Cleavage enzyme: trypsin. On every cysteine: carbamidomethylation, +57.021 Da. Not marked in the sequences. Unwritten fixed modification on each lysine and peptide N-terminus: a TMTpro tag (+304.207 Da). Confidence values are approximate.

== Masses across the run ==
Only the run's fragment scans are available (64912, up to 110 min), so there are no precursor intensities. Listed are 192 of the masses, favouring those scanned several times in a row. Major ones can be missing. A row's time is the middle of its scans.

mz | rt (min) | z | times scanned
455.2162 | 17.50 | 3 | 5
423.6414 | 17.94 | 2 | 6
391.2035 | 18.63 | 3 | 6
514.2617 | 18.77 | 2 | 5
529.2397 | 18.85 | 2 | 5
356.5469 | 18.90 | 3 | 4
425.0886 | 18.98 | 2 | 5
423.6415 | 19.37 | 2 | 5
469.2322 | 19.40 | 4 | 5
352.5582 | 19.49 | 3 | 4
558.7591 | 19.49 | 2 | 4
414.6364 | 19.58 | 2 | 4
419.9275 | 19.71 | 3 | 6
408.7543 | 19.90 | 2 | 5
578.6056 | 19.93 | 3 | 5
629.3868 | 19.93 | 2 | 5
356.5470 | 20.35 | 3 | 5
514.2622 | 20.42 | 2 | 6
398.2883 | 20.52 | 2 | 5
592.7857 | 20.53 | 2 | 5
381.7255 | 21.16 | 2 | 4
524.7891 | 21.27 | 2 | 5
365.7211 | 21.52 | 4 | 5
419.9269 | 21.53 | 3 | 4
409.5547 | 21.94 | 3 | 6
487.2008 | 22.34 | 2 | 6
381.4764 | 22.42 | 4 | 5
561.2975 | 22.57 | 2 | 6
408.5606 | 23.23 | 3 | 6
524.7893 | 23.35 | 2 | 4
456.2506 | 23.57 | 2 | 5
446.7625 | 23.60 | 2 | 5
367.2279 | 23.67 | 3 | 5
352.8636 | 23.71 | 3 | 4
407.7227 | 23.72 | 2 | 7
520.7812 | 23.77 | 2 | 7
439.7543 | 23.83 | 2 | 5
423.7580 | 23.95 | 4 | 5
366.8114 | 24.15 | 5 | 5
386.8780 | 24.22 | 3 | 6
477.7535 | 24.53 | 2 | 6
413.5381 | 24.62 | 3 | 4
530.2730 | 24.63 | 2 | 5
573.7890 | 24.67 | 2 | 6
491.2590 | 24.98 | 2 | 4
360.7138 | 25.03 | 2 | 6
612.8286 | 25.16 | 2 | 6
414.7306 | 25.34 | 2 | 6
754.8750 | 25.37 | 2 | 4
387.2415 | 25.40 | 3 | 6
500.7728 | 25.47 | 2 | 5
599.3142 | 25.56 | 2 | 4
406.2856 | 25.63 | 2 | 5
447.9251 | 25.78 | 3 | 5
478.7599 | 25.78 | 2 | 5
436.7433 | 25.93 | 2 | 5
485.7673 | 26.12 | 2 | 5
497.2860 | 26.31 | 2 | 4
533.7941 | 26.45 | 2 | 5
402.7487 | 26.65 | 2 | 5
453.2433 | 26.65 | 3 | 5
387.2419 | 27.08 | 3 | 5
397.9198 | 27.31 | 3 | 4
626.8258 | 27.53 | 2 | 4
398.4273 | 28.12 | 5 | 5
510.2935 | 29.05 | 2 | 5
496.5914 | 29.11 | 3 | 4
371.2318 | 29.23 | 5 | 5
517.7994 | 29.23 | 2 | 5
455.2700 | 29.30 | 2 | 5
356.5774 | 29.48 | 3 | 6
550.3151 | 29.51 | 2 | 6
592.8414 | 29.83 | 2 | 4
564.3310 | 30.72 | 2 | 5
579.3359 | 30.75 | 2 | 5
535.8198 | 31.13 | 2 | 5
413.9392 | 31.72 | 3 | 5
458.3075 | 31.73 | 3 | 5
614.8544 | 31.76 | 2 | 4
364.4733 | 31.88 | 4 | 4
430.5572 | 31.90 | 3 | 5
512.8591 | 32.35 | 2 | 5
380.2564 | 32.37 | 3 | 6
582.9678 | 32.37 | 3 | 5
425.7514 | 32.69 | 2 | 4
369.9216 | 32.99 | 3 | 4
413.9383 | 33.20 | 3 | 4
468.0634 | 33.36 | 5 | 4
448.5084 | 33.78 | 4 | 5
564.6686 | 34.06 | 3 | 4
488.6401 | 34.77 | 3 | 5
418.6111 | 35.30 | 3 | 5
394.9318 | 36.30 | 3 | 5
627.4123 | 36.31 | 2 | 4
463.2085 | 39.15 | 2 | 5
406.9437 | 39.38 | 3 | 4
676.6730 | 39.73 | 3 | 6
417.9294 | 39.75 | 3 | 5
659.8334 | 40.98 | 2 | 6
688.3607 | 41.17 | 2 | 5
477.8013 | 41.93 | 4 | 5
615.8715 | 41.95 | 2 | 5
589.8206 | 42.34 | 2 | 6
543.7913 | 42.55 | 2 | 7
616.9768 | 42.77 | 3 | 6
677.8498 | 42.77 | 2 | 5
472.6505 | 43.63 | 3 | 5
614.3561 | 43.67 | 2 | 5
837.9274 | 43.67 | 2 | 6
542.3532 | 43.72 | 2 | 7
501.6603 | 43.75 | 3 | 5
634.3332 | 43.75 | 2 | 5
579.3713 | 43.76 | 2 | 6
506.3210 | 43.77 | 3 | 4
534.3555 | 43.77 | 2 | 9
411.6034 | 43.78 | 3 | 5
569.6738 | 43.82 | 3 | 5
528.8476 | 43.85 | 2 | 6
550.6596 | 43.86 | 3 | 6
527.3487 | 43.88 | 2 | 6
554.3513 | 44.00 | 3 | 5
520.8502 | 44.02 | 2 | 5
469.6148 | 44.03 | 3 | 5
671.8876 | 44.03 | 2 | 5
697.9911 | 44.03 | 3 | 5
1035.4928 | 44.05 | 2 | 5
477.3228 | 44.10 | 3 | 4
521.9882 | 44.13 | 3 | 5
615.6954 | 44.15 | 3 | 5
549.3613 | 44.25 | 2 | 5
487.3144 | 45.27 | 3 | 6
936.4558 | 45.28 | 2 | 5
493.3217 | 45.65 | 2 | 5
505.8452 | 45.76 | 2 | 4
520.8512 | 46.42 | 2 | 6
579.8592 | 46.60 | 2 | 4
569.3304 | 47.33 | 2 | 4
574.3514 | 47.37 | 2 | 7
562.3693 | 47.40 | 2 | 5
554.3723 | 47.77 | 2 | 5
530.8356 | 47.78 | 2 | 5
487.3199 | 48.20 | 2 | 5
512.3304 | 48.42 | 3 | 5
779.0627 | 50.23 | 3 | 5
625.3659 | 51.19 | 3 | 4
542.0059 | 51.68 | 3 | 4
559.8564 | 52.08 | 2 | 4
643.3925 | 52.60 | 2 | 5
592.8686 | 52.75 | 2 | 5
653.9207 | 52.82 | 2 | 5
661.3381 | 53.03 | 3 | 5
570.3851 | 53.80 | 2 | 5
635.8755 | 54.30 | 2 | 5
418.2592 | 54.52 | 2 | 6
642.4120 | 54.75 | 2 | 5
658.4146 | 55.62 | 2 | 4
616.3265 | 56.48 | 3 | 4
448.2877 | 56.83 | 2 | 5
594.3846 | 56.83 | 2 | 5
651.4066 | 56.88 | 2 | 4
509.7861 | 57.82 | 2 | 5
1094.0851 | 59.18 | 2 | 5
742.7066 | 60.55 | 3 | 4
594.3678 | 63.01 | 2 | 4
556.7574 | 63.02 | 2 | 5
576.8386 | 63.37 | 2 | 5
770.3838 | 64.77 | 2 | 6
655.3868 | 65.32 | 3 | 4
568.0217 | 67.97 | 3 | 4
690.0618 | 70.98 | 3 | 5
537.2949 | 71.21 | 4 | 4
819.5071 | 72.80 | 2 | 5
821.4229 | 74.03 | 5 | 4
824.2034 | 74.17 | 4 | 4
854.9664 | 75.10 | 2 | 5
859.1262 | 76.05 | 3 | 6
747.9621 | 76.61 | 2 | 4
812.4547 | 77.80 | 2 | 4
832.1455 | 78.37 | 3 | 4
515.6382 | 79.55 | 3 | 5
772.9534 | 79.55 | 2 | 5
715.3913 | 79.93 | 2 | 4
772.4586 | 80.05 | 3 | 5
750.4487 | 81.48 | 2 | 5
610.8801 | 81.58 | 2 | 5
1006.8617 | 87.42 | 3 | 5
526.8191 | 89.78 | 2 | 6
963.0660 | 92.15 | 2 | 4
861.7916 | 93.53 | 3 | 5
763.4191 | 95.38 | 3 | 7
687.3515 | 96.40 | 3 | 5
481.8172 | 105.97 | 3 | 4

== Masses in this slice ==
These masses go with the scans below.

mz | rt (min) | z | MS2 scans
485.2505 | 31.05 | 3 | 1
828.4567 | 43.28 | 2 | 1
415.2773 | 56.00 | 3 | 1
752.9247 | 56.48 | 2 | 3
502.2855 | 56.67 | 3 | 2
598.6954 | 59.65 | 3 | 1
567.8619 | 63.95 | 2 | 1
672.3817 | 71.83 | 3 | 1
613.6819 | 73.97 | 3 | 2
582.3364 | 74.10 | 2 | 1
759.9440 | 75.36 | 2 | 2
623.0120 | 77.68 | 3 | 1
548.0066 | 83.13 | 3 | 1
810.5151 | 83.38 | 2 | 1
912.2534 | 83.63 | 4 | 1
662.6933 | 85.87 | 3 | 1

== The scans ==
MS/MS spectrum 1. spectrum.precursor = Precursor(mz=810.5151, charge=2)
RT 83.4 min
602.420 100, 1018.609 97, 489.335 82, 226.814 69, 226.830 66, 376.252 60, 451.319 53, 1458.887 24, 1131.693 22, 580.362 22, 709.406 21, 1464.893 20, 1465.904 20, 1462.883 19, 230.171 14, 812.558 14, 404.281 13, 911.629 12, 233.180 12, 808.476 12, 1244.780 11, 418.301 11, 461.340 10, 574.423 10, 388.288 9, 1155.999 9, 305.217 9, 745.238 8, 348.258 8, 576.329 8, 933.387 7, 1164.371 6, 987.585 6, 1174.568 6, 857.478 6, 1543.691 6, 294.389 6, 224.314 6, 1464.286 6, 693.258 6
Marked peaks:
- y1+ +K, 451.319
- y2+ +E, 580.362
- y3+ +E, 709.406
- y4+ +V, 808.476
- y6+ +PL, 1018.609
- y7+ +L, 1131.693
- y8+ +L, 1244.780
- b1+ +A, 376.252
- b2+ +L, 489.335
- b3+ +L, 602.420
- b5+ +PL, 812.558
- b6+ +V, 911.629
- a1+, 348.258
- a2+, 461.340
- a3+, 574.423
- cleaved tag, 305.217
Call: ALLPLVEEK
Assignment confidence: secure, 99%
Also possible: n/a

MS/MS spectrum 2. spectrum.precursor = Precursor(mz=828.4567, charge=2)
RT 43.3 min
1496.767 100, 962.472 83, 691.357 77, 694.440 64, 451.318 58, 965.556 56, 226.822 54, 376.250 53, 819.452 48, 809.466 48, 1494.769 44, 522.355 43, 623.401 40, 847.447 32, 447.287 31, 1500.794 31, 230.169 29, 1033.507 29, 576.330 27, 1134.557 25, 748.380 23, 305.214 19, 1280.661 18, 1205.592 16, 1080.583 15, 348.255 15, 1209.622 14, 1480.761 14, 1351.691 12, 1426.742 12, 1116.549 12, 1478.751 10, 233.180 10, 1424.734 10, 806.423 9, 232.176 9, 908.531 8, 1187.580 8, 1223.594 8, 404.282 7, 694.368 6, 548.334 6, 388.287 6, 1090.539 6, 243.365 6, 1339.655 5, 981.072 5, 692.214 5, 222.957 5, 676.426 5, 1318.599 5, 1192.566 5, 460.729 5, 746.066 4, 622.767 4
Marked peaks:
- y1+ +K, 451.318
- y2+ +A, 522.355
- y3+ +T, 623.401
- y4+ +A, 694.440
- y5+ +D, 809.466
- y6+ +V, 908.531
- y7+ +G, 965.556
- y8+ +D, 1080.583
- y9+ +E, 1209.622
- y10+ +A, 1280.661
- b1+ +A, 376.250
- b2+ +A, 447.287
- b3+ +E, 576.330
- b4+ +D, 691.357
- b5+ +G, 748.380
- b6+ +V, 847.447
- b7+ +D, 962.472
- b8+ +A, 1033.507
- b9+ +T, 1134.557
- b10+ +A, 1205.592
- y4-H2O+, 676.426
- b9-H2O+, 1116.549
- b10-H2O+, 1187.580
- a1+, 348.255
- a3+, 548.334
- precursor-H2O++, 819.452
- cleaved tag, 305.214
Call: AAEDGVDATAK
Assignment confidence: secure, 99%
Also possible: n/a

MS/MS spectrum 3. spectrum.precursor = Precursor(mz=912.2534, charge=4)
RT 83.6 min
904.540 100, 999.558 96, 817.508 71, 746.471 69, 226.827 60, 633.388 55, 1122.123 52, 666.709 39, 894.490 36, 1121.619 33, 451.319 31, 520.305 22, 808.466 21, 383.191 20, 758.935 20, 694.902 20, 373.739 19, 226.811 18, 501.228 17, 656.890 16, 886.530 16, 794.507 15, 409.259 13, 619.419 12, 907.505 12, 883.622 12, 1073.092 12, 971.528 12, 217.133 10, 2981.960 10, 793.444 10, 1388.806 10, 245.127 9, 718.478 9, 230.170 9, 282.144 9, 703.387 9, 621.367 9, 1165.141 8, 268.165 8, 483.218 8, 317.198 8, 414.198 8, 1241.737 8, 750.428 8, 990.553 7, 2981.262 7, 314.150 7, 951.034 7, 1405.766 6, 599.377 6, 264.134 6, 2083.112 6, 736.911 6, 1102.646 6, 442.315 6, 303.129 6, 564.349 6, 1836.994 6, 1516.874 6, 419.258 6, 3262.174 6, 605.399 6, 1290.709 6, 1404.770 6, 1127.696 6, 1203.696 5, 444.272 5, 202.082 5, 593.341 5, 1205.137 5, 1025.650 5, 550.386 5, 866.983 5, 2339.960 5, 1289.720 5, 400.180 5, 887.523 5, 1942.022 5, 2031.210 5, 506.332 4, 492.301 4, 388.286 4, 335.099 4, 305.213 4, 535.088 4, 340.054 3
Marked peaks:
- y1+ +K, 451.319
- y2+ +K, 883.622
- y2++, 442.315
- y4+ +ED, 1127.696
- y4++, 564.349
- y5+ +N, 1241.737
- y5++, 621.367
- y6+ +F, 1388.806
- y6++, 694.902
- y7+ +Q, 1516.874
- y7++, 758.935
- y8++ +V, 808.466
- y10++ +GD, 894.490
- y11++ +L, 951.034
- y12++ +P, 999.558
- y12+++, 666.709
- y13++ +F, 1073.092
- y14++ +P, 1121.619
- y15++ +S, 1165.141
- b1+ +N, 419.258
- b2+ +T, 520.305
- b3+ +L, 633.388
- b4+ +L, 746.471
- b5+ +A, 817.508
- b6+ +S, 904.540
- b8+ +PT, 1102.646
- b9+ +T, 1203.696
- b11+ +NS, 1404.770
- y7-NH3++, 750.428
- y12-H2O++, 990.553
- b6-H2O+, 886.530
- b6-NH3+, 887.523
- a3+, 605.399
- a4+, 718.478
- int(NS), 202.082
- int(PF-CO), 217.133
- int(PF), 245.127
- int(PLG), 268.165
- int(TNS), 303.129
- int(PLGD), 383.191
- int(TNSP), 400.180
- int(PTTN), 414.198
- int(PTTNS), 501.228
- cleaved tag, 305.213
- y14++ M+1, 1122.123
- b11+ M+1, 1405.766
Call: NTLLASPTTNSPFPLGDVQFNEDKK
Assignment confidence: secure, 99%
Also possible: n/a

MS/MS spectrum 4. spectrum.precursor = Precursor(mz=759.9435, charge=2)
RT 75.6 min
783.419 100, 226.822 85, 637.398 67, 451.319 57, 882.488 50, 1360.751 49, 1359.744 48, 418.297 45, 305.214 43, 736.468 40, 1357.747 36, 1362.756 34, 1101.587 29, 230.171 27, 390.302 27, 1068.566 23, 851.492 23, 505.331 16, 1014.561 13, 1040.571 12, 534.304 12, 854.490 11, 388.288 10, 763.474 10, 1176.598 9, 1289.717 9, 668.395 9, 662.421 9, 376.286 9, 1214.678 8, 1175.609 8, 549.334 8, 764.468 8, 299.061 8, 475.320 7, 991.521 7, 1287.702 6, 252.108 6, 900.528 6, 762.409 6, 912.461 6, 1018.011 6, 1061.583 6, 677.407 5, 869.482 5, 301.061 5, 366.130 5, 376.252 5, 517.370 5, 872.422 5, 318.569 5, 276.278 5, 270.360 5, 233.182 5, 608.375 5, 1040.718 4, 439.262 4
Marked peaks:
- y1+ +K, 451.319
- y2+ +W, 637.398
- y3+ +V, 736.468
- y4+ +D, 851.492
- y5+ +Y, 1014.561
- y6+ +S, 1101.587
- b1+ +L, 418.297
- b2+ +S, 505.331
- b3+ +Y, 668.395
- b4+ +D, 783.419
- b5+ +V, 882.488
- b6+ +W, 1068.566
- a1+, 390.302
- a5+, 854.490
- a6+, 1040.571
- int(SYD), 366.130
- cleaved tag, 305.214
Call: LSYDVWK
Assignment confidence: secure, 99%
Also possible: n/a

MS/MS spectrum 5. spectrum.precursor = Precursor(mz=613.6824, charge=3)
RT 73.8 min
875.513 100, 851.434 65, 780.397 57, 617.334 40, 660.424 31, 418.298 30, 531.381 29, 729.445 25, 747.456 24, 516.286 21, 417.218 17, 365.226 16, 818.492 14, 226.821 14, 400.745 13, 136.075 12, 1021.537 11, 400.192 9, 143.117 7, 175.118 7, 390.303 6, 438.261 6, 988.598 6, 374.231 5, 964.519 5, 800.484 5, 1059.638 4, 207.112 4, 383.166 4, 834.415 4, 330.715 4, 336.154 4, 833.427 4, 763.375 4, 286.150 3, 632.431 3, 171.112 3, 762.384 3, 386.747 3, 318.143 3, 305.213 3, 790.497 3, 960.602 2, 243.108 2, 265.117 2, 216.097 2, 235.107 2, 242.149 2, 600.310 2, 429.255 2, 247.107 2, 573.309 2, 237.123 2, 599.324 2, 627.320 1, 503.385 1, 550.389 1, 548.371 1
Marked peaks:
- y1+ +R, 175.118
- y3+ +NQ, 417.218
- y4+ +V, 516.286
- y5+ +T, 617.334
- y6+ +Y, 780.397
- y7+ +A, 851.434
- y8+ +I, 964.519
- y9+ +G, 1021.537
- b1+ +L, 418.298
- b2+ +L, 531.381
- b3+ +E, 660.424
- b4+ +S, 747.456
- b5+ +A, 818.492
- b6+ +G, 875.513
- b7+ +I, 988.598
- b8+ +A, 1059.638
- y2-NH3+, 286.150
- y3-NH3+, 400.192
- y5-H2O+, 599.324
- y5-NH3+, 600.310
- y6-H2O+, 762.384
- y6-NH3+, 763.375
- y7-H2O+, 833.427
- y7-NH3+, 834.415
- b4-H2O+, 729.445
- b5-H2O+, 800.484
- a1+, 390.303
- a2+, 503.385
- a3+, 632.431
- a5+, 790.497
- a7+, 960.602
- int(GI-CO), 143.117
- int(GI), 171.112
- int(AY-CO), 207.112
- int(SAG), 216.097
- int(AY), 235.107
- int(YT-CO), 237.123
- int(AGI), 242.149
- int(NQ), 243.108
- int(YT-H2O), 247.107
- int(YT), 265.117
- int(AYT-H2O), 318.143
- int(AYT), 336.154
- immonium Y, 136.075
- cleaved tag, 305.213
Call: LLESAGIAYTVNQR
Assignment confidence: secure, 99%
Also possible: n/a

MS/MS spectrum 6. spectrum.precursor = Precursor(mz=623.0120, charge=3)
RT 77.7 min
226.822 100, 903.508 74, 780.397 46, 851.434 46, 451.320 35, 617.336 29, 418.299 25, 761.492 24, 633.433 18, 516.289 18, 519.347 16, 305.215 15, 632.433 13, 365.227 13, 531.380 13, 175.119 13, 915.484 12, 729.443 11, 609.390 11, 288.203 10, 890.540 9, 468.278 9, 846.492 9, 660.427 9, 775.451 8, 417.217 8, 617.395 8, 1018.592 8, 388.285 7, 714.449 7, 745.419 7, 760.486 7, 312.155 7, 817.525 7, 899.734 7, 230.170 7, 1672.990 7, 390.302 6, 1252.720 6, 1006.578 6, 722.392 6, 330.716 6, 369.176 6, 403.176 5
Relative to scan 5, the neutral mass is about 27.99 Da heavier. Shared peaks include scan 5's b2+, b3+, y1+, y3+, y4+, y5+, y6+ and y7+. Shifted by that mass: that scan's b4+ to 775.451, b5+ to 846.492, b6+ to 903.508.
Marked peaks:
- y1+ +R, 175.119
- y3+ +NQ, 417.217
- y4+ +V, 516.289
- y5+ +T, 617.336
- y6+ +Y, 780.397
- y7+ +A, 851.434
- b1+ +L, 418.299
- b2+ +L, 531.380
- b3+ +E, 660.427
- b4+ +S(fo), 775.451
- b5+ +A, 846.492
- b6+ +G, 903.508
- a1+, 390.302
- a3+, 632.433
- cleaved tag, 305.215
Call: LLES(fo)AGIAYTVNQR
Assignment confidence: probable, 90%
Also possible: n/a

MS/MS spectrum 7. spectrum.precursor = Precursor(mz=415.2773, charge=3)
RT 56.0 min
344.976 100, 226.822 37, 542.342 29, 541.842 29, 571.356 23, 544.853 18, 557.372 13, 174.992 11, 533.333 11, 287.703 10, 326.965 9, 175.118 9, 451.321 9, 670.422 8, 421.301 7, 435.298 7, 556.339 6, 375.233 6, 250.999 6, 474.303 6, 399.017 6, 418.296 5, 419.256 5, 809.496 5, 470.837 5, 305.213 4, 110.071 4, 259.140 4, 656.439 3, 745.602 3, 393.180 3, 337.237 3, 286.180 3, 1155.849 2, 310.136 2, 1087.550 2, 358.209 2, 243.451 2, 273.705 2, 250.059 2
Marked peaks:
- y1+ +R, 175.118
- y3+ +VT, 375.233
- y4+ +V, 474.303
- y5+ +P, 571.356
- y5++, 286.180
- y6+ +V, 670.422
- b1+ +L, 418.296
- b2++ +R, 287.703
- b3++ +V, 337.237
- b5++ +PV, 435.298
- y2-NH3+, 259.140
- y3-NH3+, 358.209
- y7-NH3+, 809.496
- b2-NH3+, 557.372
- b3-NH3+, 656.439
- cleaved tag, 305.213
Call: LRVPVVTR
Assignment confidence: secure, 99%
Also possible: n/a

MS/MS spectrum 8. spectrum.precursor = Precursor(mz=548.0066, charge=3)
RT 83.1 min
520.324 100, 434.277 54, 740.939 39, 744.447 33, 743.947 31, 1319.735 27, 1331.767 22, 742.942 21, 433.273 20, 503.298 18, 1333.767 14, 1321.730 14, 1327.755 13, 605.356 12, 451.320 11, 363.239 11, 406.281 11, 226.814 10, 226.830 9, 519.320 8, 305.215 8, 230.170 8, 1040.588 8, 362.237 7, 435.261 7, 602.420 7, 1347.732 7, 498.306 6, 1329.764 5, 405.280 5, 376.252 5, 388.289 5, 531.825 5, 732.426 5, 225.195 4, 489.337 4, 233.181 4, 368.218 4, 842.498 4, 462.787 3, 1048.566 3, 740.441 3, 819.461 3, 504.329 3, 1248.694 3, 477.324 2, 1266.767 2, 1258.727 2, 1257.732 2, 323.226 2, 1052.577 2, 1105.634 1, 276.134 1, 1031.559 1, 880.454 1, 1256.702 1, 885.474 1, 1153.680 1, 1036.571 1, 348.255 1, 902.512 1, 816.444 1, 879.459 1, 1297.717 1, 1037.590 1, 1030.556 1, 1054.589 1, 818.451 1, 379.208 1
Marked peaks: -
Call: no confident match

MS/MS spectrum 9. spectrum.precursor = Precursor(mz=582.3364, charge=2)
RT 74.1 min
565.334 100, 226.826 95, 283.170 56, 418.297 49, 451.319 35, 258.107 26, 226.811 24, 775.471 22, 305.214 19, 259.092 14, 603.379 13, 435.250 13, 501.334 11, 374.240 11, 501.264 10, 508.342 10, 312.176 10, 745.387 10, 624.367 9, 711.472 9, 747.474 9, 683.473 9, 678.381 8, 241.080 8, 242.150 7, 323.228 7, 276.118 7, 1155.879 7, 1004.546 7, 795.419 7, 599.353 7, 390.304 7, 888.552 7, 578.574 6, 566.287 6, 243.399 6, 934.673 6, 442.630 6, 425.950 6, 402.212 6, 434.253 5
Marked peaks:
- y2+ +QE, 276.118
- b1+ +L, 418.297
- b2+ +M(ox), 565.334
- b4+ +PL, 775.471
- b5+ +L, 888.552
- y2-H2O+, 258.107
- y2-NH3+, 259.092
- b2-CH4SO+, 501.334
- b4-CH4SO+, 711.472
- a1+, 390.304
- a4+, 747.474
- cleaved tag, 305.214
Call: LM(ox)PLLQE
Assignment confidence: secure, 98%
Also possible: n/a

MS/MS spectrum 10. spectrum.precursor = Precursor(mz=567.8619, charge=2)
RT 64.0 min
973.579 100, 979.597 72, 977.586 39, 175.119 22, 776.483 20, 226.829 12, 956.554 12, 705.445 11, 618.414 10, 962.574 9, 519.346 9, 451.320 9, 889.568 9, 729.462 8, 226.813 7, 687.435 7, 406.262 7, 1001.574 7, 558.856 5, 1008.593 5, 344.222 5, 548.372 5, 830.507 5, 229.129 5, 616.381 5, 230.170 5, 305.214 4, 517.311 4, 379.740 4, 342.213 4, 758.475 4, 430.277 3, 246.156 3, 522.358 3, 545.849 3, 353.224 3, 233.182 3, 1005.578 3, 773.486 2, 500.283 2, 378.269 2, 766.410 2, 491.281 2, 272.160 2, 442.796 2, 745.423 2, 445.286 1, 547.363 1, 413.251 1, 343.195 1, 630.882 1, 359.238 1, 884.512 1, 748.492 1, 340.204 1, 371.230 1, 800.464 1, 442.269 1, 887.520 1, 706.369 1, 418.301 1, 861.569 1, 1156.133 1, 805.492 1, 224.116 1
Marked peaks:
- y1+ +R, 175.119
- y2+ +A, 246.156
- y3+ +L, 359.238
- y4+ +A, 430.277
- y5+ +S, 517.311
- y6+ +V, 616.381
- y7+ +L, 729.462
- b1+ +T, 406.262
- b2+ +L, 519.346
- b3+ +V, 618.414
- b4+ +S, 705.445
- b5+ +A, 776.483
- b6+ +L, 889.568
- y2-NH3+, 229.129
- y3-NH3+, 342.213
- y4-NH3+, 413.251
- y5-NH3+, 500.283
- b4-H2O+, 687.435
- b5-H2O+, 758.475
- a1+, 378.269
- a5+, 748.492
- a6+, 861.569
- precursor-H2O++, 558.856
- int(SAL), 272.160
- int(SALA), 343.195
- int(LVSA), 371.230
- cleaved tag, 305.214
Call: TLVSALAR
Assignment confidence: secure, 99%
Also possible: n/a

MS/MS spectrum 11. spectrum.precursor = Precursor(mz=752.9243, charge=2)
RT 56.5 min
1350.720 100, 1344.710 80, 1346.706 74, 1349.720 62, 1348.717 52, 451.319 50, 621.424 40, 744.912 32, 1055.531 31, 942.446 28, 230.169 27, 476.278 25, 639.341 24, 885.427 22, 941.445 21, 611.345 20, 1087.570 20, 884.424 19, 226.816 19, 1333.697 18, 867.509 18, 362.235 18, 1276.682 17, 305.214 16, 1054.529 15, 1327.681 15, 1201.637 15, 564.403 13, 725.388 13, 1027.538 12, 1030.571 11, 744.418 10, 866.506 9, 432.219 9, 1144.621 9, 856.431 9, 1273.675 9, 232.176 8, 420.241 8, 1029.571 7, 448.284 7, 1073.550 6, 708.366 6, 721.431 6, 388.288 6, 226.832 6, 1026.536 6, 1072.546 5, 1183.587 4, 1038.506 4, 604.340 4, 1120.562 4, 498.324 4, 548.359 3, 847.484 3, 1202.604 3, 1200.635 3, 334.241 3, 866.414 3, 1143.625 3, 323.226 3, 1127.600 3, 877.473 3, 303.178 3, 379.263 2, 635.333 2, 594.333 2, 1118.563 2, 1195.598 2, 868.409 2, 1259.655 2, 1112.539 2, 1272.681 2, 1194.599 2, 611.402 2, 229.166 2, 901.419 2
Marked peaks:
- y1+ +K, 451.319
- y2+ +L, 564.403
- y3+ +G, 621.424
- y5+ +NM, 866.506
- y6+ +Y, 1029.571
- b1+ +G, 362.235
- b2+ +N, 476.278
- b3+ +Y, 639.341
- b5+ +NM, 884.424
- b6+ +G, 941.445
- b7+ +L, 1054.529
- b5-H2O+, 866.414
- a1+, 334.241
- a2+, 448.284
- a3+, 611.345
- a5+, 856.431
- a7+, 1026.536
- precursor-NH3++, 744.418
- cleaved tag, 305.214
- b5+ M+1, 885.427
Call: GNYNMGLK
Assignment confidence: secure, 99%
Also possible: n/a

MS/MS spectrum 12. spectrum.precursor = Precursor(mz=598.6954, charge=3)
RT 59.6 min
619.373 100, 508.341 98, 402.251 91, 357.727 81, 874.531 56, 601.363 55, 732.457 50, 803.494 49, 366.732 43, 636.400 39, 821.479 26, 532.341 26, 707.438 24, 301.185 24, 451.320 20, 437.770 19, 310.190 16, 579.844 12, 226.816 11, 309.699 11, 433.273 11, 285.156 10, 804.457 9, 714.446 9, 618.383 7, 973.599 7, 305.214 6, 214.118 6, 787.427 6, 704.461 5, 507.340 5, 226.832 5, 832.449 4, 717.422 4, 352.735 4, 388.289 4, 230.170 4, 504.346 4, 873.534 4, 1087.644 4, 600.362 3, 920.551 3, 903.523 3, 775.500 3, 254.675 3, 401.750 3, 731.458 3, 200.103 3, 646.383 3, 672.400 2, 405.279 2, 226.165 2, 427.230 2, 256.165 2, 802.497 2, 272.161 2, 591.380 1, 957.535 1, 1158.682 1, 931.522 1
Marked peaks:
- y1+ +K, 451.320
- y1++, 226.165
- y2+ +G, 508.341
- y2++, 254.675
- y3+ +Q, 636.400
- y4+ +A, 707.438
- y5+ +N, 821.479
- y6+ +V, 920.551
- b2+ +GA, 433.273
- b3+ +V, 532.341
- b4+ +S, 619.373
- b5+ +L, 732.457
- b6+ +A, 803.494
- b7+ +A, 874.531
- b8+ +V, 973.599
- b9+ +N, 1087.644
- b10+ +A, 1158.682
- y3-NH3++, 310.190
- y5-NH3+, 804.457
- y6-NH3+, 903.523
- y9-NH3++, 579.844
- y11-H2O++, 672.400
- b4-H2O+, 601.363
- b5-H2O+, 714.446
- a2+, 405.279
- a3+, 504.346
- a4+, 591.380
- a5+, 704.461
- a6+, 775.500
- int(AQ), 200.103
- int(VN), 214.118
- int(LAA), 256.165
- int(SLA), 272.161
- int(AVN), 285.156
- cleaved tag, 305.214
Call: GAVSLAAVNAQGK
Assignment confidence: secure, 99%
Also possible: n/a

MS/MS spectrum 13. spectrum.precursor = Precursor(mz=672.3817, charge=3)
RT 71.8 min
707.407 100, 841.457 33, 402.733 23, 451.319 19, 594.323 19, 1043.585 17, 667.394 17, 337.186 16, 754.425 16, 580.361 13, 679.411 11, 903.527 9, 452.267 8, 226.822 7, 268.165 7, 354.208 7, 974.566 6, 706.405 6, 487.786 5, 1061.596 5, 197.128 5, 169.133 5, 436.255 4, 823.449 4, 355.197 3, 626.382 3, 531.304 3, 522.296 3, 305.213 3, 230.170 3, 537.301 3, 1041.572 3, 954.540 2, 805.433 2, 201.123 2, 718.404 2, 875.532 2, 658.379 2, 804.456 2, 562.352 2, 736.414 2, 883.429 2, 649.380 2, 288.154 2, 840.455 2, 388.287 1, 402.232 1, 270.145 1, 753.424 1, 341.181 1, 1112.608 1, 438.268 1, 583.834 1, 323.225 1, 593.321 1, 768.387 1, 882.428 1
Marked peaks:
- y1+ +K, 451.319
- y2+ +E, 580.361
- y3+ +S, 667.394
- y4+ +S, 754.425
- y5+ +S, 841.457
- y6+ +I, 954.540
- y7+ +S, 1041.572
- y8+ +A, 1112.608
- b1+ +M, 436.255
- b2+ +T, 537.301
- b3+ +G, 594.323
- b4+ +L, 707.407
- b5+ +P, 804.456
- b6+ +V, 903.527
- b7+ +A, 974.566
- b8+ +S, 1061.596
- y2-H2O+, 562.352
- y3-H2O+, 649.380
- y4-H2O+, 736.414
- y5-H2O+, 823.449
- b8-H2O+, 1043.585
- a4+, 679.411
- a6+, 875.532
- int(PV-CO), 169.133
- int(PV), 197.128
- int(SI), 201.123
- int(GLP), 268.165
- int(SIS-H2O), 270.145
- int(SIS), 288.154
- int(PVAS), 355.197
- cleaved tag, 305.213
Call: MTGLPVASISSSEK
Assignment confidence: secure, 99%
Also possible: n/a

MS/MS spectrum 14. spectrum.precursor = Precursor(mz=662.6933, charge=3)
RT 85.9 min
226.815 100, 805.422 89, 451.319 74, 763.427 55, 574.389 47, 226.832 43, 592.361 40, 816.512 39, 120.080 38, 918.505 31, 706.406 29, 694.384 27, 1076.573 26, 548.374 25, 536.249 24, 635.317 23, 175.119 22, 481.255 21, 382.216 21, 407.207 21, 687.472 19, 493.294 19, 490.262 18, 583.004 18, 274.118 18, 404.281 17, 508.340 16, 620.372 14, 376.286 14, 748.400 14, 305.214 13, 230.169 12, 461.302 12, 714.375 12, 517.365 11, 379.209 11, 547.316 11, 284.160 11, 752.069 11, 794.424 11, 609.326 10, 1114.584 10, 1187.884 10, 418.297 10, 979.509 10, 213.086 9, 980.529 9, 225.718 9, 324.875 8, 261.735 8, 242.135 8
Marked peaks:
- y1+ +R, 175.119
- y3+ +MT, 407.207
- y4+ +E, 536.249
- y5+ +V, 635.317
- y6+ +L, 748.400
- y7+ +G, 805.422
- y8+ +L, 918.505
- y10+ +SA, 1076.573
- b2+ +TS, 493.294
- b3+ +V, 592.361
- b4+ +N, 706.406
- b5+ +G, 763.427
- b7-H2O+, 979.509
- immonium F, 120.080
- cleaved tag, 305.214
Call: TSVNGFSALGLVEMTR
Assignment confidence: secure, 99%
Also possible: n/a

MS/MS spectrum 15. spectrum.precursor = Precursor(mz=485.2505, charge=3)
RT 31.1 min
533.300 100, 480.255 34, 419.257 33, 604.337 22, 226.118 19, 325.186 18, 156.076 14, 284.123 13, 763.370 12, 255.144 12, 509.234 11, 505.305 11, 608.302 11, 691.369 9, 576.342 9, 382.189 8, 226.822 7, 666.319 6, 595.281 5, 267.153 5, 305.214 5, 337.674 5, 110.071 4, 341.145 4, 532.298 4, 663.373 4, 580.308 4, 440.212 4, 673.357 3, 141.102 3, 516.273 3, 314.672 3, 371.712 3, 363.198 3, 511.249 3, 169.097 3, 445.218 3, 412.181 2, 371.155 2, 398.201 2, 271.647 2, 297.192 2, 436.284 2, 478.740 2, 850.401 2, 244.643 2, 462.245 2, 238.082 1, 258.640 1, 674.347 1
Marked peaks:
- y1+ +H, 156.076
- y2+ +V, 255.144
- y4+ +PQ, 480.255
- y5+ +D, 595.281
- y6+ +A, 666.319
- y7+ +P, 763.370
- y7++, 382.189
- y8+ +S, 850.401
- b1+ +N, 419.257
- b2+ +N, 533.300
- b3+ +A, 604.337
- b4+ +S, 691.369
- y4-H2O+, 462.245
- b2-NH3+, 516.273
- b4-H2O+, 673.357
- b4-NH3+, 674.347
- a2+, 505.305
- a3+, 576.342
- a4+, 663.373
- int(PA-CO), 141.102
- int(PA), 169.097
- int(PQ), 226.118
- int(PAD), 284.123
- int(PQV), 325.186
- int(DPQ), 341.145
- int(SPAD), 371.155
- int(ADPQ), 412.181
- int(DPQV), 440.212
- int(PADPQ), 509.234
- int(PADPQV), 608.302
- immonium H, 110.071
- cleaved tag, 305.214
Call: NNASPADPQVH
Assignment confidence: secure, 99%
Also possible: n/a

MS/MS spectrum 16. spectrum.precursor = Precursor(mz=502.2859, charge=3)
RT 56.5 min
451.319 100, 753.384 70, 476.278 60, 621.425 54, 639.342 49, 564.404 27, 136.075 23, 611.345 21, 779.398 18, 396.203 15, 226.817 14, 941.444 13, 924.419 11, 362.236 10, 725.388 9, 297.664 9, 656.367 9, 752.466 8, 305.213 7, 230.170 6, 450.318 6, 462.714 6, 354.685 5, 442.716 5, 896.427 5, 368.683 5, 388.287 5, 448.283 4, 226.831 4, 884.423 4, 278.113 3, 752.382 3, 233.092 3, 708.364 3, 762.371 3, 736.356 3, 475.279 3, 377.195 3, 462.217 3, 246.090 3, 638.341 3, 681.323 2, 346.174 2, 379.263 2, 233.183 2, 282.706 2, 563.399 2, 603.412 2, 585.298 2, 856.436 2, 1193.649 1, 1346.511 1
Same neutral mass as scan 11, in a different charge state and at about the same time. The peaks in common include scan 11's b1+, b2+, b3+, b5+, b6+, y1+, y2+ and y3+.
Marked peaks:
- y1+ +K, 451.319
- y2+ +L, 564.404
- y2++, 282.706
- y3+ +G, 621.425
- y4+ +M, 752.466
- b1+ +G, 362.236
- b2+ +N, 476.278
- b3+ +Y, 639.342
- b4+ +N, 753.384
- b5+ +M, 884.423
- b6+ +G, 941.444
- y3-H2O+, 603.412
- b4-NH3+, 736.356
- b6-NH3+, 924.419
- a2+, 448.283
- a3+, 611.345
- a4+, 725.388
- int(NM), 246.090
- int(NY), 278.113
- immonium Y, 136.075
- cleaved tag, 305.213
Call: GNYNMGLK
Assignment confidence: secure, 99%
Also possible: n/a

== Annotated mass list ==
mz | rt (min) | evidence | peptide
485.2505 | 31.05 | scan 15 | NNASPADPQVH
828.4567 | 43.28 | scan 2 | AAEDGVDATAK
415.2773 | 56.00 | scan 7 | LRVPVVTR
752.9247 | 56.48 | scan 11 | GNYNMGLK
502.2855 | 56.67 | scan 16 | GNYNMGLK
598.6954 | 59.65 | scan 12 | GAVSLAAVNAQGK
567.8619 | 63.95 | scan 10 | TLVSALAR
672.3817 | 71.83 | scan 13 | MTGLPVASISSSEK
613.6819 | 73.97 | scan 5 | LLESAGIAYTVNQR
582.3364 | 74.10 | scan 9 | LM(ox)PLLQE
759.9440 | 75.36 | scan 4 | LSYDVWK
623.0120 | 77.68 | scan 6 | LLES(fo)AGIAYTVNQR
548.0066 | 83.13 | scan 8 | unknown
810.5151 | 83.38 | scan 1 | ALLPLVEEK
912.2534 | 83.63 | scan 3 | NTLLASPTTNSPFPLGDVQFNEDKK
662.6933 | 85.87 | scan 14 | TSVNGFSALGLVEMTR